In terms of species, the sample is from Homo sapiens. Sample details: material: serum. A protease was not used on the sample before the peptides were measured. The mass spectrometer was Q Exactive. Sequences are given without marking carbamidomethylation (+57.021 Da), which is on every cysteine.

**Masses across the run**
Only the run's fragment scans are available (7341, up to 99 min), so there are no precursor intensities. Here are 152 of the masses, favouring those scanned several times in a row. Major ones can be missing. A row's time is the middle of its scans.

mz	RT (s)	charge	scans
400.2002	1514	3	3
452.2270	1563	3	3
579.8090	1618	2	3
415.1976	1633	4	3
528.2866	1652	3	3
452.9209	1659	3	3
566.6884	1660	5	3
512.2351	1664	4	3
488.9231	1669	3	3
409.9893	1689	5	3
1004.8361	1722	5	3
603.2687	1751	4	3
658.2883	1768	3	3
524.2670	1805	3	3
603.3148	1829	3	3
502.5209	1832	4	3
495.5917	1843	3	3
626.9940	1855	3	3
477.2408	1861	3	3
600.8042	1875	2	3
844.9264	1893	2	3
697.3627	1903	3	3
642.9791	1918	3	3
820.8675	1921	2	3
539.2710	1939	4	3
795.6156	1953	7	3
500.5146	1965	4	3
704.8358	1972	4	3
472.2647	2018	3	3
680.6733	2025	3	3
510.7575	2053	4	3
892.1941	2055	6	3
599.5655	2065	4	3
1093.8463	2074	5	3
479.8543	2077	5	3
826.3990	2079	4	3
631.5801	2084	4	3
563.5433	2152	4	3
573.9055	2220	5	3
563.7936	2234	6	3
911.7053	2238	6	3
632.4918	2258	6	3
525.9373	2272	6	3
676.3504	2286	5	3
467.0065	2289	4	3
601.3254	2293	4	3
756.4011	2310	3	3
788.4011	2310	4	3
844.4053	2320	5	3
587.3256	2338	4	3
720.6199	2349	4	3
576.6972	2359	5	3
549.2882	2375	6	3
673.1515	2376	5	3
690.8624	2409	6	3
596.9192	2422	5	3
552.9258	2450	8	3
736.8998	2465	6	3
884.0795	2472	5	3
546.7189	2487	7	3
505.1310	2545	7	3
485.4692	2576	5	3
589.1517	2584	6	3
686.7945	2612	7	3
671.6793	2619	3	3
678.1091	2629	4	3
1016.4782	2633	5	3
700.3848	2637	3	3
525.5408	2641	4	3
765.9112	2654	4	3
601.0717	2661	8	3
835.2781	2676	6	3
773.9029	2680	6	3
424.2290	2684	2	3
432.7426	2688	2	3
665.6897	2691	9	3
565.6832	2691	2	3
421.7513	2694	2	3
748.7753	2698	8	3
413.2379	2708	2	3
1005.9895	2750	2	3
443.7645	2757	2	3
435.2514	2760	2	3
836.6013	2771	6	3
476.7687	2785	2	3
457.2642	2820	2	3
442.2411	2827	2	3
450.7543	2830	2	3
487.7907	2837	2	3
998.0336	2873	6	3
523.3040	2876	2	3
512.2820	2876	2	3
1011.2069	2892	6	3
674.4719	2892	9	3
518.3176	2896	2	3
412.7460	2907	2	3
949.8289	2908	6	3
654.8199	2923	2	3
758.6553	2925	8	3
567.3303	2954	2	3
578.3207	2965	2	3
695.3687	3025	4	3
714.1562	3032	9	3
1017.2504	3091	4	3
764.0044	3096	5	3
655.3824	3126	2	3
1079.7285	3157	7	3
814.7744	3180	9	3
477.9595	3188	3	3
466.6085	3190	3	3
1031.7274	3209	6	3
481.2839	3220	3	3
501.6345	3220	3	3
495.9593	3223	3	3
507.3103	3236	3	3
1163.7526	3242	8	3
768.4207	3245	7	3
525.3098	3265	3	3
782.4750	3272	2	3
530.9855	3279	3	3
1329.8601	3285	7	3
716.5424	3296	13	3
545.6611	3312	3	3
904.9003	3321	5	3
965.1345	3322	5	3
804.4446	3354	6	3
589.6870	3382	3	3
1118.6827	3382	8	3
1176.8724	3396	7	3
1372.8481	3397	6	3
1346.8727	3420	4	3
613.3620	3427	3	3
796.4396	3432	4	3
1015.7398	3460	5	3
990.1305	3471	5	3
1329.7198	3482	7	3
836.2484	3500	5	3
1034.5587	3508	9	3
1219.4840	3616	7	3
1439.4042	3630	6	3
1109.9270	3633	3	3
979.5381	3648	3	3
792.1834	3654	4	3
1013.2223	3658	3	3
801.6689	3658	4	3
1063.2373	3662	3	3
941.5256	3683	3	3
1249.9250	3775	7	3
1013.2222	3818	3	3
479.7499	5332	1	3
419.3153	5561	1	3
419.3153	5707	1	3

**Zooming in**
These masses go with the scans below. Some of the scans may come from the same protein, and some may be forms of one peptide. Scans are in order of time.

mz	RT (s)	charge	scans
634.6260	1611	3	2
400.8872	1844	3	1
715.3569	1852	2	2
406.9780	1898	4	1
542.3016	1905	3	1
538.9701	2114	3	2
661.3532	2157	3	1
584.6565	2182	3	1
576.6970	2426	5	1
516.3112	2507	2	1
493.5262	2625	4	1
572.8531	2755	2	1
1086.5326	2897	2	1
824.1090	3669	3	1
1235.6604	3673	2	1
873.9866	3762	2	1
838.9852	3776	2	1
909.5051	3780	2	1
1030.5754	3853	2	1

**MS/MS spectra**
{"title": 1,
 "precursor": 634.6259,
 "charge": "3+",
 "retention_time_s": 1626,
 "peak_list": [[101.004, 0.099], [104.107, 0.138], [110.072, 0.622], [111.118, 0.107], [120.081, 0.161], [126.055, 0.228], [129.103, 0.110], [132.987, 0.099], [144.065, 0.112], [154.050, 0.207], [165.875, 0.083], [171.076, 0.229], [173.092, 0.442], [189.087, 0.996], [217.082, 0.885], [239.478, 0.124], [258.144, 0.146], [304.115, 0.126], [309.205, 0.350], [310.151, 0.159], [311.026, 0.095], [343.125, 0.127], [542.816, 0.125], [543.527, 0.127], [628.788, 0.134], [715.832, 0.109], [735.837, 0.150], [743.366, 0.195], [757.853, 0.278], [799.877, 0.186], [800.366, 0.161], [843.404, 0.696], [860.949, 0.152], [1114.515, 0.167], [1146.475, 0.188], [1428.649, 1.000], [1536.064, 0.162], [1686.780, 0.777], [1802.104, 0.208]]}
Peptide call: SESGIFTNTKESSSHHPG
Confidence: probable, 90%
Fragment annotation:
110.072: H immonium
120.081: F immonium
173.092: y2
189.087: a2
217.082: b2
258.144: int(KE)
304.115: b3
310.151: y3
343.125: b4-H2O
799.877: y15++
843.404: y16++
1428.649: y13

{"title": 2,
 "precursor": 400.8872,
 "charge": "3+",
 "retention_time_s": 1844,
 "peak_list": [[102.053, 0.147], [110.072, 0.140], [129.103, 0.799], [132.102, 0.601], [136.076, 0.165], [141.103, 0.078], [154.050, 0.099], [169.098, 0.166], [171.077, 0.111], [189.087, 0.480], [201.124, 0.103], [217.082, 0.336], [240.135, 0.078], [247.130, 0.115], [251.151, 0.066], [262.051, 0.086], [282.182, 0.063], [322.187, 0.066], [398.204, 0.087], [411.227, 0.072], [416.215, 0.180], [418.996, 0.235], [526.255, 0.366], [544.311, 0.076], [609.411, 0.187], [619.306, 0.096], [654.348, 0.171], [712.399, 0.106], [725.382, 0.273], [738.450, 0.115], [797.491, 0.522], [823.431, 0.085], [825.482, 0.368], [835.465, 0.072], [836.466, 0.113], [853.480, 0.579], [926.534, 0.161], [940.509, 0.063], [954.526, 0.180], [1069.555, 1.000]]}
Peptide call: SEKAKPALEDL
Confidence: secure, 98%
Fragment annotation:
132.102: y1
141.103: int(PA-CO)
169.098: int(PA)
189.087: a2
217.082: b2
247.130: y2
282.182: int(PAL)
398.204: b4-H2O
411.227: int(PALE)
416.215: b4
526.255: int(PALED)
544.311: b5
712.399: b7
797.491: a8
825.482: b8
926.534: a9
954.526: b9
1069.555: b10

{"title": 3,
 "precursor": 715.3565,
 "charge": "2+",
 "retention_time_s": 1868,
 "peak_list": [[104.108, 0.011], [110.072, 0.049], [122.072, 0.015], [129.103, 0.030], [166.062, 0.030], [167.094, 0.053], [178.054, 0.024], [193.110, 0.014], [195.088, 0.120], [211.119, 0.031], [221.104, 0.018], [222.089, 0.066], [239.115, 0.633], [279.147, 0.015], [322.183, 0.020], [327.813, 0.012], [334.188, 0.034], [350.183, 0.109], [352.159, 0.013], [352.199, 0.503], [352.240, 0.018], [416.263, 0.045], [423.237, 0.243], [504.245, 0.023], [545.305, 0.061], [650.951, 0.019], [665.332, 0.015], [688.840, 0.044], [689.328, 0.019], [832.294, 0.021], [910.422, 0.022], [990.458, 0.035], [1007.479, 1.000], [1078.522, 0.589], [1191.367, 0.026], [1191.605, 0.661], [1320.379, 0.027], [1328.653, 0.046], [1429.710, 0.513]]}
Peptide call: THLAPYSDELRQ
Confidence: secure, 99%
Fragment annotation:
110.072: H immonium
211.119: a2
221.104: b2-H2O
239.115: b2
334.188: b3-H2O
352.199: b3
416.263: y3
423.237: b4
504.245: y8++
545.305: y4
910.422: y7
990.458: y8-NH3
1007.479: y8
1078.522: y9
1191.605: y10
1328.653: y11
1429.710: precursor

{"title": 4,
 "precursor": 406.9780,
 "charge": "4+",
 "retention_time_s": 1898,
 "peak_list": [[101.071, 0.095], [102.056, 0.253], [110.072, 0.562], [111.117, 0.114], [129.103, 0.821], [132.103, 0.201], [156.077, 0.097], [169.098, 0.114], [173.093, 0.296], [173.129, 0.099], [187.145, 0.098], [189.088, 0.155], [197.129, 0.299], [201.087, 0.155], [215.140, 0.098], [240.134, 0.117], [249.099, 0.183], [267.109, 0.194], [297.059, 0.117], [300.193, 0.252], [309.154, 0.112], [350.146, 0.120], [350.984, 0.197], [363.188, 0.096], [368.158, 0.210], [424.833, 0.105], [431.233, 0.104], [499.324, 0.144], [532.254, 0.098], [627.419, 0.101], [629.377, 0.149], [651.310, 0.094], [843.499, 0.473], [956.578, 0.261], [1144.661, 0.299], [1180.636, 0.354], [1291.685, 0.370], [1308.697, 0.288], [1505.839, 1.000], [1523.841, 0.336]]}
Peptide call: TEHLSTLSEKAKPAL
Confidence: secure, 99%
Fragment annotation:
102.056: E immonium
110.072: H immonium
132.103: y1
169.098: int(PA)
187.145: int(TL-CO)
189.088: int(ST)
197.129: int(TL-H2O)
215.140: int(TL)
249.099: int(EH-H2O)
267.109: int(EH)
300.193: y3
350.146: b3-H2O
368.158: b3
499.324: y5
627.419: y6
629.377: y12++
651.310: b6-H2O
843.499: y8
956.578: y9
1144.661: y11
1308.697: b12-NH3
1505.839: y14-H2O
1523.841: y14

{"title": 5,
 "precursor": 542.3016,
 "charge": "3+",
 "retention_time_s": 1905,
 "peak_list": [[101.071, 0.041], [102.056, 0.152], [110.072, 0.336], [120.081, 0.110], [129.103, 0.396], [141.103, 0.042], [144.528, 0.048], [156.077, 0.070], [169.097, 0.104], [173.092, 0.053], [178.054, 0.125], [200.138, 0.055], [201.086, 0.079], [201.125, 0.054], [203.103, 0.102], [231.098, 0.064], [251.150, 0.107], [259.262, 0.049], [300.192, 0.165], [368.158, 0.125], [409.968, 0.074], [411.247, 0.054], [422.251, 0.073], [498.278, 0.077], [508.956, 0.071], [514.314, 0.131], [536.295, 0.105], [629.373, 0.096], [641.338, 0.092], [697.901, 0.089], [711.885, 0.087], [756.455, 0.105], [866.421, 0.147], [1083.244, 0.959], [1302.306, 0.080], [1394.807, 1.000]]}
The same neutral mass as scan 4, at another charge and at about the same time. Recurring here: scan 4's b3, y3 and y12++.
Peptide call: TEHLSTLSEKAKPAL
Confidence: probable, 90%
Fragment annotation:
102.056: E immonium
110.072: H immonium
141.103: int(PA-CO)
169.097: int(PA)
200.138: int(KA)
201.125: int(LS)
203.103: a2
231.098: b2
251.150: int(HL)
300.192: y3
368.158: b3
422.251: y8++
536.295: precursor-H2O+++
629.373: y12++
697.901: y13++
711.885: b13++
1394.807: y13

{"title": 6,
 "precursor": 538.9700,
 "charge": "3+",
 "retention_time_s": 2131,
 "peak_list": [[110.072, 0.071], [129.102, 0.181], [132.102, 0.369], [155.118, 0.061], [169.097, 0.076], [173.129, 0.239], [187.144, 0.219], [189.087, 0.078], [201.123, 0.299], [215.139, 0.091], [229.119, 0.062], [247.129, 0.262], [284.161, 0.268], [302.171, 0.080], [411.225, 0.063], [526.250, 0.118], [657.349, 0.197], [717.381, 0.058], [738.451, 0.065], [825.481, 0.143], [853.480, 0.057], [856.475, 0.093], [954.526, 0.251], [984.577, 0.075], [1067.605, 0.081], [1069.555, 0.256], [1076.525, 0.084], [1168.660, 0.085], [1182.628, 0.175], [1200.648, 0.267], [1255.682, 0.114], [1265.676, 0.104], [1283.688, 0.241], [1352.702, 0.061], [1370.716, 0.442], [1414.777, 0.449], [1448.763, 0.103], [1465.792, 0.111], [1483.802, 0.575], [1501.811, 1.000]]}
Relative to scan 2, this peptide measures about 414.25 Da heavier. The peaks in common include that scan's y1 and y2. Shifted by that mass: that scan's b10 to 1483.802 (b14 here).
Peptide call: LSTLSEKAKPALEDL
Confidence: secure, 99%
Fragment annotation:
132.102: y1
169.097: int(PA)
173.129: a2
187.144: int(TL-CO)
189.087: int(ST)
201.123: b2
215.139: int(TL)
229.119: y2-H2O
247.129: y2
284.161: b3-H2O
302.171: b3
411.225: int(PALE)
526.250: int(PALED)
657.349: y6
856.475: y8
984.577: y9
1182.628: y11-H2O
1200.648: y11
1414.777: y13
1465.792: b14-H2O
1483.802: b14
1501.811: y14

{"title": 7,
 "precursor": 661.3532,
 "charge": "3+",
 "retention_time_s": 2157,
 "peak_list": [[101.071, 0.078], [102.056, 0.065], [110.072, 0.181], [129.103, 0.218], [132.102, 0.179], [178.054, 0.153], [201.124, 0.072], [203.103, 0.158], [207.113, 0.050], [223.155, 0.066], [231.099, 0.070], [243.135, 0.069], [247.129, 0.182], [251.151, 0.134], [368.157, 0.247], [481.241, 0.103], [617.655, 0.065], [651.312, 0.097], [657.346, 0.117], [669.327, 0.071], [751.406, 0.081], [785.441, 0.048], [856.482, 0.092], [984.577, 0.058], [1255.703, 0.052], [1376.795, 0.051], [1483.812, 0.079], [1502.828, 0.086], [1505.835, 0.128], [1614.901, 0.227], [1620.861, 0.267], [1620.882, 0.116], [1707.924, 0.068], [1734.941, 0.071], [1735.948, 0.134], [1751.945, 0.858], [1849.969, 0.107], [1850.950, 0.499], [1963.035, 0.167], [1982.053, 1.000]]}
Compared with scan 5, the neutral mass is about 357.15 Da heavier. The peaks in common include that scan's b2 and b3. Shifted by that mass: that scan's y3 to 657.346 (y6 here), y13 to 1751.945 (y16 here).
Peptide call: TEHLSTLSEKAKPALEDL
Confidence: secure, 99%
Fragment annotation:
102.056: E immonium
110.072: H immonium
132.102: y1
201.124: int(LS)
203.103: a2
223.155: int(HL-CO)
231.099: b2
243.135: int(LE)
247.129: y2
251.151: int(HL)
368.157: b3
481.241: b4
651.312: b6-H2O
657.346: y6
669.327: b6
751.406: y14++
785.441: y7
856.482: y8
984.577: y9
1483.812: y14-H2O
1614.901: y15
1707.924: a16
1734.941: y16-NH3
1735.948: b16
1751.945: y16
1850.950: b17
1982.053: precursor

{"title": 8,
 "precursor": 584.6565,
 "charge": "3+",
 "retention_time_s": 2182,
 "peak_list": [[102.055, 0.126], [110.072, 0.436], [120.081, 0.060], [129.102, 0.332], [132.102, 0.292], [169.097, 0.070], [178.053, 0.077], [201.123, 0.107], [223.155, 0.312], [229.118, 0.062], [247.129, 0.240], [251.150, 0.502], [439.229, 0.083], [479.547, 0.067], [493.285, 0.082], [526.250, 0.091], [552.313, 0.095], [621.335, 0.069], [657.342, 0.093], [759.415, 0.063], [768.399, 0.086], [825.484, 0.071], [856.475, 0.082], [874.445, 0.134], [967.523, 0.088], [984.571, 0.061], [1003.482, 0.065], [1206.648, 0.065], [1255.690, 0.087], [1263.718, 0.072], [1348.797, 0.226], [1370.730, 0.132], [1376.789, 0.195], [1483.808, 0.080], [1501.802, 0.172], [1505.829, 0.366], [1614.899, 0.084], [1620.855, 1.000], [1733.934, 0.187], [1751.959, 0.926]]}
Compared with scan 6, the neutral mass is about 137.06 Da heavier. Recurring here: that scan's y1, y2, y6, y8, y9 and y14. Shifted by that mass: scan 6's b3 to 439.229 (b4 here), b14 to 1620.855 (b15 here).
Peptide call: HLSTLSEKAKPALEDL
Confidence: secure, 99%
Fragment annotation:
102.055: E immonium
110.072: H immonium
132.102: y1
169.097: int(PA)
201.123: int(LS)
223.155: a2
229.118: y2-H2O
247.129: y2
251.150: b2
439.229: b4
526.250: int(PALED)
552.313: b5
621.335: b6-H2O
657.342: y6
856.475: y8
967.523: b9
984.571: y9
1263.718: b12
1348.797: a13
1376.789: b13
1483.808: y14-H2O
1501.802: y14
1505.829: b14
1614.899: y15
1620.855: b15
1751.959: precursor

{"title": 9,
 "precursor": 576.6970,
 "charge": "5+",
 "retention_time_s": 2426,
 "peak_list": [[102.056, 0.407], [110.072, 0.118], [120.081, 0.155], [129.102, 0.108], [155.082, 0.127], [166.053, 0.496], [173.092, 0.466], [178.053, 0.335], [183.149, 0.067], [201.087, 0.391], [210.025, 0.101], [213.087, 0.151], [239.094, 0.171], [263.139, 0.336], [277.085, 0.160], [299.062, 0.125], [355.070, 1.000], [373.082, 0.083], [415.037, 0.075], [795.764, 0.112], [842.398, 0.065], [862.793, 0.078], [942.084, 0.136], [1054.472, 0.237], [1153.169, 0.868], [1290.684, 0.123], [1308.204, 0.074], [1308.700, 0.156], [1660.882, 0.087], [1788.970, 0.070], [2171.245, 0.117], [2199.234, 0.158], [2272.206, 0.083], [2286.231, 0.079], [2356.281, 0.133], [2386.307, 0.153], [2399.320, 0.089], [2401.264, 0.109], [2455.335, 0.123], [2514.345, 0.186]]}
Peptide call: no peptide assigned

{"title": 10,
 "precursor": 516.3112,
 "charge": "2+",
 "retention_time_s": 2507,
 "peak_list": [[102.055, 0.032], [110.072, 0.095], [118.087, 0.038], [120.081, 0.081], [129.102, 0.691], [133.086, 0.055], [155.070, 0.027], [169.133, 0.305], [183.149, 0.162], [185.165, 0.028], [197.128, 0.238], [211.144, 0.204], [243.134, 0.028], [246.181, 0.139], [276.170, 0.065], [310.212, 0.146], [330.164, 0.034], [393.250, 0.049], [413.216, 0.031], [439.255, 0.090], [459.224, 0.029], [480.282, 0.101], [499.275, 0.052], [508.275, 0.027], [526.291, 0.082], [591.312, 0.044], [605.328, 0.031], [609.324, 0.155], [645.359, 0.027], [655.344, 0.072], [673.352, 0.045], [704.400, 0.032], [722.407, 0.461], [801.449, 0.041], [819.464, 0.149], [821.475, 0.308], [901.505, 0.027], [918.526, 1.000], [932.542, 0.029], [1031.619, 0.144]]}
Peptide call: LPVLESFKV
Confidence: secure, 99%
Fragment annotation:
102.055: E immonium
118.087: y1
120.081: F immonium
169.133: int(PV-CO)
183.149: a2
197.128: int(PV)
211.144: b2
243.134: int(LE)
246.181: y2
276.170: int(FK)
310.212: b3
330.164: int(LES)
393.250: y3
439.255: int(PVLE)
480.282: y4
591.312: y5-H2O
609.324: y5
673.352: int(PVLESF)
704.400: y6-H2O
722.407: y6
821.475: y7
901.505: y8-NH3
918.526: y8
1031.619: precursor

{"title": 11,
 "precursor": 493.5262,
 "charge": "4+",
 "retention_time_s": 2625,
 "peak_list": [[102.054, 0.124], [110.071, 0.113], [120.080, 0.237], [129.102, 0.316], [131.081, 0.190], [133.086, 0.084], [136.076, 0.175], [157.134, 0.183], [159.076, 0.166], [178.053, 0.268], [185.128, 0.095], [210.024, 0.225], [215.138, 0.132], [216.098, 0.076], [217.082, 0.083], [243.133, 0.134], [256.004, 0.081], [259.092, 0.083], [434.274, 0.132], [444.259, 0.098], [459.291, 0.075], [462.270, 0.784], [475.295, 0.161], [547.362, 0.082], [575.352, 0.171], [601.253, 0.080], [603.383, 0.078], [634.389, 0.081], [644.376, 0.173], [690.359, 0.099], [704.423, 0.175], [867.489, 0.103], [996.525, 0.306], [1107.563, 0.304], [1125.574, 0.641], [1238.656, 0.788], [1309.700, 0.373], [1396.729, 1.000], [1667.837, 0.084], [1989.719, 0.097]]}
Peptide call: KVSFLSALEEYTKKLNT
Confidence: secure, 99%
Fragment annotation:
102.054: y1-H2O
120.080: F immonium
131.081: int(SA-CO)
136.076: Y immonium
157.134: int(AL-CO)
159.076: int(SA)
185.128: int(AL)
215.138: int(LE-CO)
216.098: y2-H2O
217.082: y2-NH3
243.133: int(LE)
259.092: int(EE)
434.274: a4
444.259: b4-H2O
462.270: b4
547.362: a5
575.352: b5
603.383: y5
644.376: b6-H2O
690.359: y12-NH3++
704.423: y6
867.489: y7
996.525: y8
1107.563: y9-H2O
1125.574: y9
1238.656: y10
1309.700: y11
1396.729: y12

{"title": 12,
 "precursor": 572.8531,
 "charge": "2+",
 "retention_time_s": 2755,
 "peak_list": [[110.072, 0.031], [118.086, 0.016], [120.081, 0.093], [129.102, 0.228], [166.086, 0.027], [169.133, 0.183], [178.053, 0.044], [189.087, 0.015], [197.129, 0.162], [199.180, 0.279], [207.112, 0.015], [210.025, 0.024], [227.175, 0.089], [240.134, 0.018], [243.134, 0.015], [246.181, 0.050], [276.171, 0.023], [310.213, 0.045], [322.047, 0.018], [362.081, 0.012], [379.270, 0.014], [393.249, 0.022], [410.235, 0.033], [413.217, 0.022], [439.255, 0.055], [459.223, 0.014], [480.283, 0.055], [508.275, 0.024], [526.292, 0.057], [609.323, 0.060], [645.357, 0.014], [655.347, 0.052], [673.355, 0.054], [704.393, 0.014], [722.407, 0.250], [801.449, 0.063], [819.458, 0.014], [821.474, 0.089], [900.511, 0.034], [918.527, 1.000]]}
Relative to scan 10, this peptide measures about 113.08 Da heavier. Recurring here: scan 10's y1, y2, y3, y4, y5, y6, y7 and y8.
Peptide call: LLPVLESFKV
Confidence: secure, 99%
Fragment annotation:
118.086: y1
120.081: F immonium
169.133: int(PV-CO)
197.129: int(PV)
199.180: a2
227.175: b2
243.134: int(LE)
246.181: y2
276.171: int(FK)
310.213: int(LPV)
393.249: y3
439.255: int(PVLE)
480.283: y4
609.323: y5
673.355: int(PVLESF)
704.393: y6-H2O
722.407: y6
821.474: y7
900.511: y8-H2O
918.527: y8

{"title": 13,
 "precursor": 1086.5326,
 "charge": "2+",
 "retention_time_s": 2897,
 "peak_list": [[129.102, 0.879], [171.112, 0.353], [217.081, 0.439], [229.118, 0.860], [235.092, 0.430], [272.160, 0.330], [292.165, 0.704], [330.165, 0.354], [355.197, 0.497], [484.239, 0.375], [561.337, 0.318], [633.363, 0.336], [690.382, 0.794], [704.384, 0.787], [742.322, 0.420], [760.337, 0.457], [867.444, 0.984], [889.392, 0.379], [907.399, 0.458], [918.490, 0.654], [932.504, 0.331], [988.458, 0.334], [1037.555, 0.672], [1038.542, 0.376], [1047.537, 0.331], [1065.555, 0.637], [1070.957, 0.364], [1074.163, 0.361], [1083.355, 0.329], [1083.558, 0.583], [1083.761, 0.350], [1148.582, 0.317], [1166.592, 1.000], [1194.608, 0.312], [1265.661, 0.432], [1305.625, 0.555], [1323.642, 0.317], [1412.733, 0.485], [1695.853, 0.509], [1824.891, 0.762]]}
Peptide call: GLTTEEEFVEGIYKVEIDT
Confidence: secure, 99%
Fragment annotation:
171.112: b2
217.081: y2-H2O
229.118: int(VE)
235.092: y2
272.160: b3
292.165: int(YK)
330.165: y3-H2O
355.197: b4-H2O
484.239: b5-H2O
704.384: y6
742.322: b7-H2O
760.337: b7
867.444: y7
889.392: b8-H2O
907.399: b8
988.458: b9-H2O
1037.555: y9
1148.582: y10-H2O
1166.592: y10
1265.661: y11
1305.625: b12
1412.733: y12
1695.853: b15
1824.891: b16

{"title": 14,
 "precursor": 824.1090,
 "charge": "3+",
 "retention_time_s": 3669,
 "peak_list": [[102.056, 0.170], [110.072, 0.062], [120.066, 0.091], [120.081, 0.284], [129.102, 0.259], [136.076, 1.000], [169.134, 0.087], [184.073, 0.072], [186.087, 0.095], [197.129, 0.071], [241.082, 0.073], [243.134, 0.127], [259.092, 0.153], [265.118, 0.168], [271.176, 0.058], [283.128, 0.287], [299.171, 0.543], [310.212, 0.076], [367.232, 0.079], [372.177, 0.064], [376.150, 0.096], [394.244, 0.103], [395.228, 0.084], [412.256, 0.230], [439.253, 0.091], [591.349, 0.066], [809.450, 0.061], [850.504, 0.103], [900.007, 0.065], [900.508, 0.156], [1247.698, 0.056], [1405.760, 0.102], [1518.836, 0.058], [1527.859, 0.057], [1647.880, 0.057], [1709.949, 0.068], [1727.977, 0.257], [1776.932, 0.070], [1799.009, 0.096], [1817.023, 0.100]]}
Peptide call: QGLLPVLESFKVSFLSALEEYT
Confidence: probable, 90%
Fragment annotation:
102.056: y1-H2O
120.066: y1
120.081: F immonium
136.076: Y immonium
169.134: int(PV-CO)
186.087: b2
197.129: int(PV)
241.082: int(EE-H2O)
243.134: int(LE)
259.092: int(EE)
265.118: y2-H2O
271.176: a3
283.128: y2
299.171: b3
310.212: int(LPV)
372.177: int(LEE)
394.244: b4-H2O
395.228: b4-NH3
412.256: b4
439.253: int(PVLE)
591.349: b6-NH3
850.504: b8
900.007: b17-H2O++
900.508: b17-NH3++
1527.859: b14-H2O
1727.977: b16-H2O
1799.009: b17-H2O
1817.023: b17

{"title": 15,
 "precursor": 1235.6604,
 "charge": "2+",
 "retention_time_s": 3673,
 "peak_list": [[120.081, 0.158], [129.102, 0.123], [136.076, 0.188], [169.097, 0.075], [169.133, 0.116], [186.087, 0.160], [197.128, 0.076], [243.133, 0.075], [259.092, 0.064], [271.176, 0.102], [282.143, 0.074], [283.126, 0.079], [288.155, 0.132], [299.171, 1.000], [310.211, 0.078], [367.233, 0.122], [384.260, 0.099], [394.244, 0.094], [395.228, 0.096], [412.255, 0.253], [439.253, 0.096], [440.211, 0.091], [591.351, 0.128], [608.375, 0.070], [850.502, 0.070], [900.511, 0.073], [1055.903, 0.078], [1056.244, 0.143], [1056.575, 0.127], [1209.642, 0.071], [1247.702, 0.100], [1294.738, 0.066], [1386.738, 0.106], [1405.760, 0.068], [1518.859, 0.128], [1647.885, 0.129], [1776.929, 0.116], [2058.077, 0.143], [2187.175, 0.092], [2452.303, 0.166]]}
The same neutral mass as scan 14, in a different charge state and at about the same time. Recurring here: that scan's b2, b3, b4, b8 and y2.
Peptide call: QGLLPVLESFKVSFLSALEEYT
Confidence: probable, 90%
Fragment annotation:
120.081: F immonium
136.076: Y immonium
169.133: int(PV-CO)
186.087: b2
197.128: int(PV)
243.133: int(LE)
259.092: int(EE)
271.176: a3
282.143: b3-NH3
283.126: y2
299.171: b3
310.211: int(LPV)
384.260: a4
394.244: b4-H2O
395.228: b4-NH3
412.255: b4
439.253: int(PVLE)
591.351: b6-NH3
608.375: b6
850.502: b8
1294.738: b12-NH3

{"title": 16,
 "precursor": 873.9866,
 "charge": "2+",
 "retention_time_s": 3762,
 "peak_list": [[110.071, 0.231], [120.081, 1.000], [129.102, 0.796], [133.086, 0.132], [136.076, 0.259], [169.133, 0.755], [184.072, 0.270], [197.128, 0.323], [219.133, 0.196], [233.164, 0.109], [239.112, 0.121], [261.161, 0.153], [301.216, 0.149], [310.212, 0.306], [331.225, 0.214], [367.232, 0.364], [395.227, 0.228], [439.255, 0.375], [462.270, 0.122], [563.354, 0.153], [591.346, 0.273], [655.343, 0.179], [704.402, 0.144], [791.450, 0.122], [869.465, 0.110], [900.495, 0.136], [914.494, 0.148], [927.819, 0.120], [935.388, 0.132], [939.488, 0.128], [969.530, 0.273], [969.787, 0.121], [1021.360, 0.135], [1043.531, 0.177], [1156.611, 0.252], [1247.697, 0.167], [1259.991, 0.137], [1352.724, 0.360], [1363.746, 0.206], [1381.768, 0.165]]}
Peptide call: [Gln->pyro-Glu]-QGLLPVLESFKVSFLS
Confidence: probable, 90%
Fragment annotation:
120.081: F immonium
219.133: y2
310.212: int(LPV)
367.232: a4
395.227: b4
439.255: int(PVLE)
462.270: int(SFKV)
563.354: a6
591.346: b6
914.494: y8
1043.531: y9
1156.611: y10
1352.724: y12
1363.746: b13-H2O
1381.768: b13

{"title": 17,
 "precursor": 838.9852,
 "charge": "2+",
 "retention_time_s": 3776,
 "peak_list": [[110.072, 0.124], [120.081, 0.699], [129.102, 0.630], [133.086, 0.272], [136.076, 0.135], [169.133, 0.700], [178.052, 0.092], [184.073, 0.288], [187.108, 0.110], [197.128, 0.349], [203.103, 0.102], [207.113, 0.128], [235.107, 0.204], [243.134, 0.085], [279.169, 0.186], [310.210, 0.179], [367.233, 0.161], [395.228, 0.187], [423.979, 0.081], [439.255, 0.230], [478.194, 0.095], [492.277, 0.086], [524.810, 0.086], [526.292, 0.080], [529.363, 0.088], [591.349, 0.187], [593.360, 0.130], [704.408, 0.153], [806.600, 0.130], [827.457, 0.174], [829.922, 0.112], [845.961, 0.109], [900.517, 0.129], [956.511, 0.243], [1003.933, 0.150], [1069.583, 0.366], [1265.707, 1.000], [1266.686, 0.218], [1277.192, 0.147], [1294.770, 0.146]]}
Peptide call: QGLLPVLESFKVSFL
Confidence: probable, 90%
Fragment annotation:
120.081: F immonium
279.169: y2
310.210: int(LPV)
395.228: b4-NH3
439.255: int(PVLE)
492.277: b5-NH3
526.292: y9-H2O++
591.349: b6-NH3
593.360: y5
827.457: y7
956.511: y8
1069.583: y9
1265.707: y11

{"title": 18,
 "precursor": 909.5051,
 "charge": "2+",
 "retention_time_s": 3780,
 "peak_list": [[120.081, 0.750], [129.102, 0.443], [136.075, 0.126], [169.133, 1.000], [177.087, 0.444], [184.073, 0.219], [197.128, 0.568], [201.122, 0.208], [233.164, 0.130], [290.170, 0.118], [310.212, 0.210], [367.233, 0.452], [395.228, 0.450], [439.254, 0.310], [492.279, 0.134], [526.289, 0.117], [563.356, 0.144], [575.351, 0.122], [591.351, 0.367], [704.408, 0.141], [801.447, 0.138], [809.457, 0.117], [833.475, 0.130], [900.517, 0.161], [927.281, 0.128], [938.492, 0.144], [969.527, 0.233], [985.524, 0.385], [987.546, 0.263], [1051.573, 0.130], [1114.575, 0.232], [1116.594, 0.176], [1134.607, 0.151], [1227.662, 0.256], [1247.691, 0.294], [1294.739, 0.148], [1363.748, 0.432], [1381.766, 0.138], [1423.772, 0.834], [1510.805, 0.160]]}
Against scan 16, this peptide measures about 71.04 Da heavier. Shared peaks include that scan's b4, b6 and b13. Shifted by that mass: scan 16's y2 to 290.170 (y3 here), y8 to 985.524 (y9 here), y9 to 1114.575 (y10 here), y10 to 1227.662 (y11 here), y12 to 1423.772 (y13 here).
Peptide call: [Gln->pyro-Glu]-QGLLPVLESFKVSFLSA
Confidence: secure, 99%
Fragment annotation:
120.081: F immonium
169.133: int(PV-CO)
177.087: y2
197.128: int(PV)
201.122: int(LS)
290.170: y3
310.212: int(LPV)
367.233: a4
395.228: b4
439.254: int(PVLE)
492.279: b5
526.289: int(PVLES)
563.356: a6
591.351: b6
833.475: b8
985.524: y9
1114.575: y10
1227.662: y11
1294.739: b12
1363.748: b13-H2O
1381.766: b13
1423.772: y13

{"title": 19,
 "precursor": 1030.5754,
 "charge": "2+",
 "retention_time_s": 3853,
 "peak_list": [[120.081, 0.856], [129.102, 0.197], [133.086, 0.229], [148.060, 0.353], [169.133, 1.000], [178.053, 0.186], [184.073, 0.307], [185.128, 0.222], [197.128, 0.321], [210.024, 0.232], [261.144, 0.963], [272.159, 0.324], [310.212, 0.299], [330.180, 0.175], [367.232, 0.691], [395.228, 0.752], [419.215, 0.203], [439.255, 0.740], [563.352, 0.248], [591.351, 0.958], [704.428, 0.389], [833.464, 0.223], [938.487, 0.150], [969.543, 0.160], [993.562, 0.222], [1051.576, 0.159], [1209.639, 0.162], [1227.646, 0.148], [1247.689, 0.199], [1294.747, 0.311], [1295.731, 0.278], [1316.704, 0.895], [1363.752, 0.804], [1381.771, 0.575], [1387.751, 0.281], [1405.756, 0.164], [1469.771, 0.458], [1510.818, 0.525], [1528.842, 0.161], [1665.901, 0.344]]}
Relative to scan 18, the neutral mass is about 242.14 Da heavier. The peaks in common include that scan's b4, b6, b8, b12 and b13. Shifted by that mass: that scan's y9 to 1227.646 (y11 here), y11 to 1469.771 (y13 here), y13 to 1665.901 (y15 here).
Peptide call: [Gln->pyro-Glu]-QGLLPVLESFKVSFLSALE
Confidence: probable, 90%
Fragment annotation:
120.081: F immonium
148.060: y1
169.133: int(PV-CO)
185.128: int(AL)
197.128: int(PV)
261.144: y2
272.159: int(LSA)
310.212: int(LPV)
367.232: a4
395.228: b4
419.215: y4
439.255: int(PVLE)
563.352: a6
591.351: b6
704.428: b7
833.464: b8
993.562: y9
1209.639: y11-H2O
1227.646: y11
1294.747: b12
1363.752: b13-H2O
1381.771: b13
1469.771: y13
1510.818: b14-H2O
1528.842: b14
1665.901: y15

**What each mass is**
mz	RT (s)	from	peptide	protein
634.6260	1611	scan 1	SESGIFTNTKESSSHHPG	FGA
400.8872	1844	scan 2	SEKAKPALEDL	APOA1
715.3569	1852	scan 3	THLAPYSDELRQ	APOA1
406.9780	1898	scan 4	TEHLSTLSEKAKPAL	APOA1
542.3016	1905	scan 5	TEHLSTLSEKAKPAL	APOA1
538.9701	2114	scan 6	LSTLSEKAKPALEDL	APOA1
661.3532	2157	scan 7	TEHLSTLSEKAKPALEDL	APOA1
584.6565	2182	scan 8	HLSTLSEKAKPALEDL	APOA1
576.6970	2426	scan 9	unknown	-
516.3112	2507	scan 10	LPVLESFKV	APOA1
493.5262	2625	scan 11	KVSFLSALEEYTKKLNT	APOA1
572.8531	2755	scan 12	LLPVLESFKV	APOA1
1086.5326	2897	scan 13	GLTTEEEFVEGIYKVEIDT	TTR
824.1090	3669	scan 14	QGLLPVLESFKVSFLSALEEYT	APOA1
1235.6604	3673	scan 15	QGLLPVLESFKVSFLSALEEYT	APOA1
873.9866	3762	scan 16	[Gln->pyro-Glu]-QGLLPVLESFKVSFLS	APOA1
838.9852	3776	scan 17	QGLLPVLESFKVSFL	APOA1
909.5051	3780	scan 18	[Gln->pyro-Glu]-QGLLPVLESFKVSFLSA	APOA1
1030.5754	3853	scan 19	[Gln->pyro-Glu]-QGLLPVLESFKVSFLSALE	APOA1

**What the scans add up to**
- Scans 2, 3, 4, 5, 6, 7, 8, 10, 11, 12, 14, 15, 16, 17, 18 and 19: 14 peptides of Apolipoprotein A-I (APOA1, P02647). These scans cover residues 185-196, 221-238 and 240-266 of its 267 residues.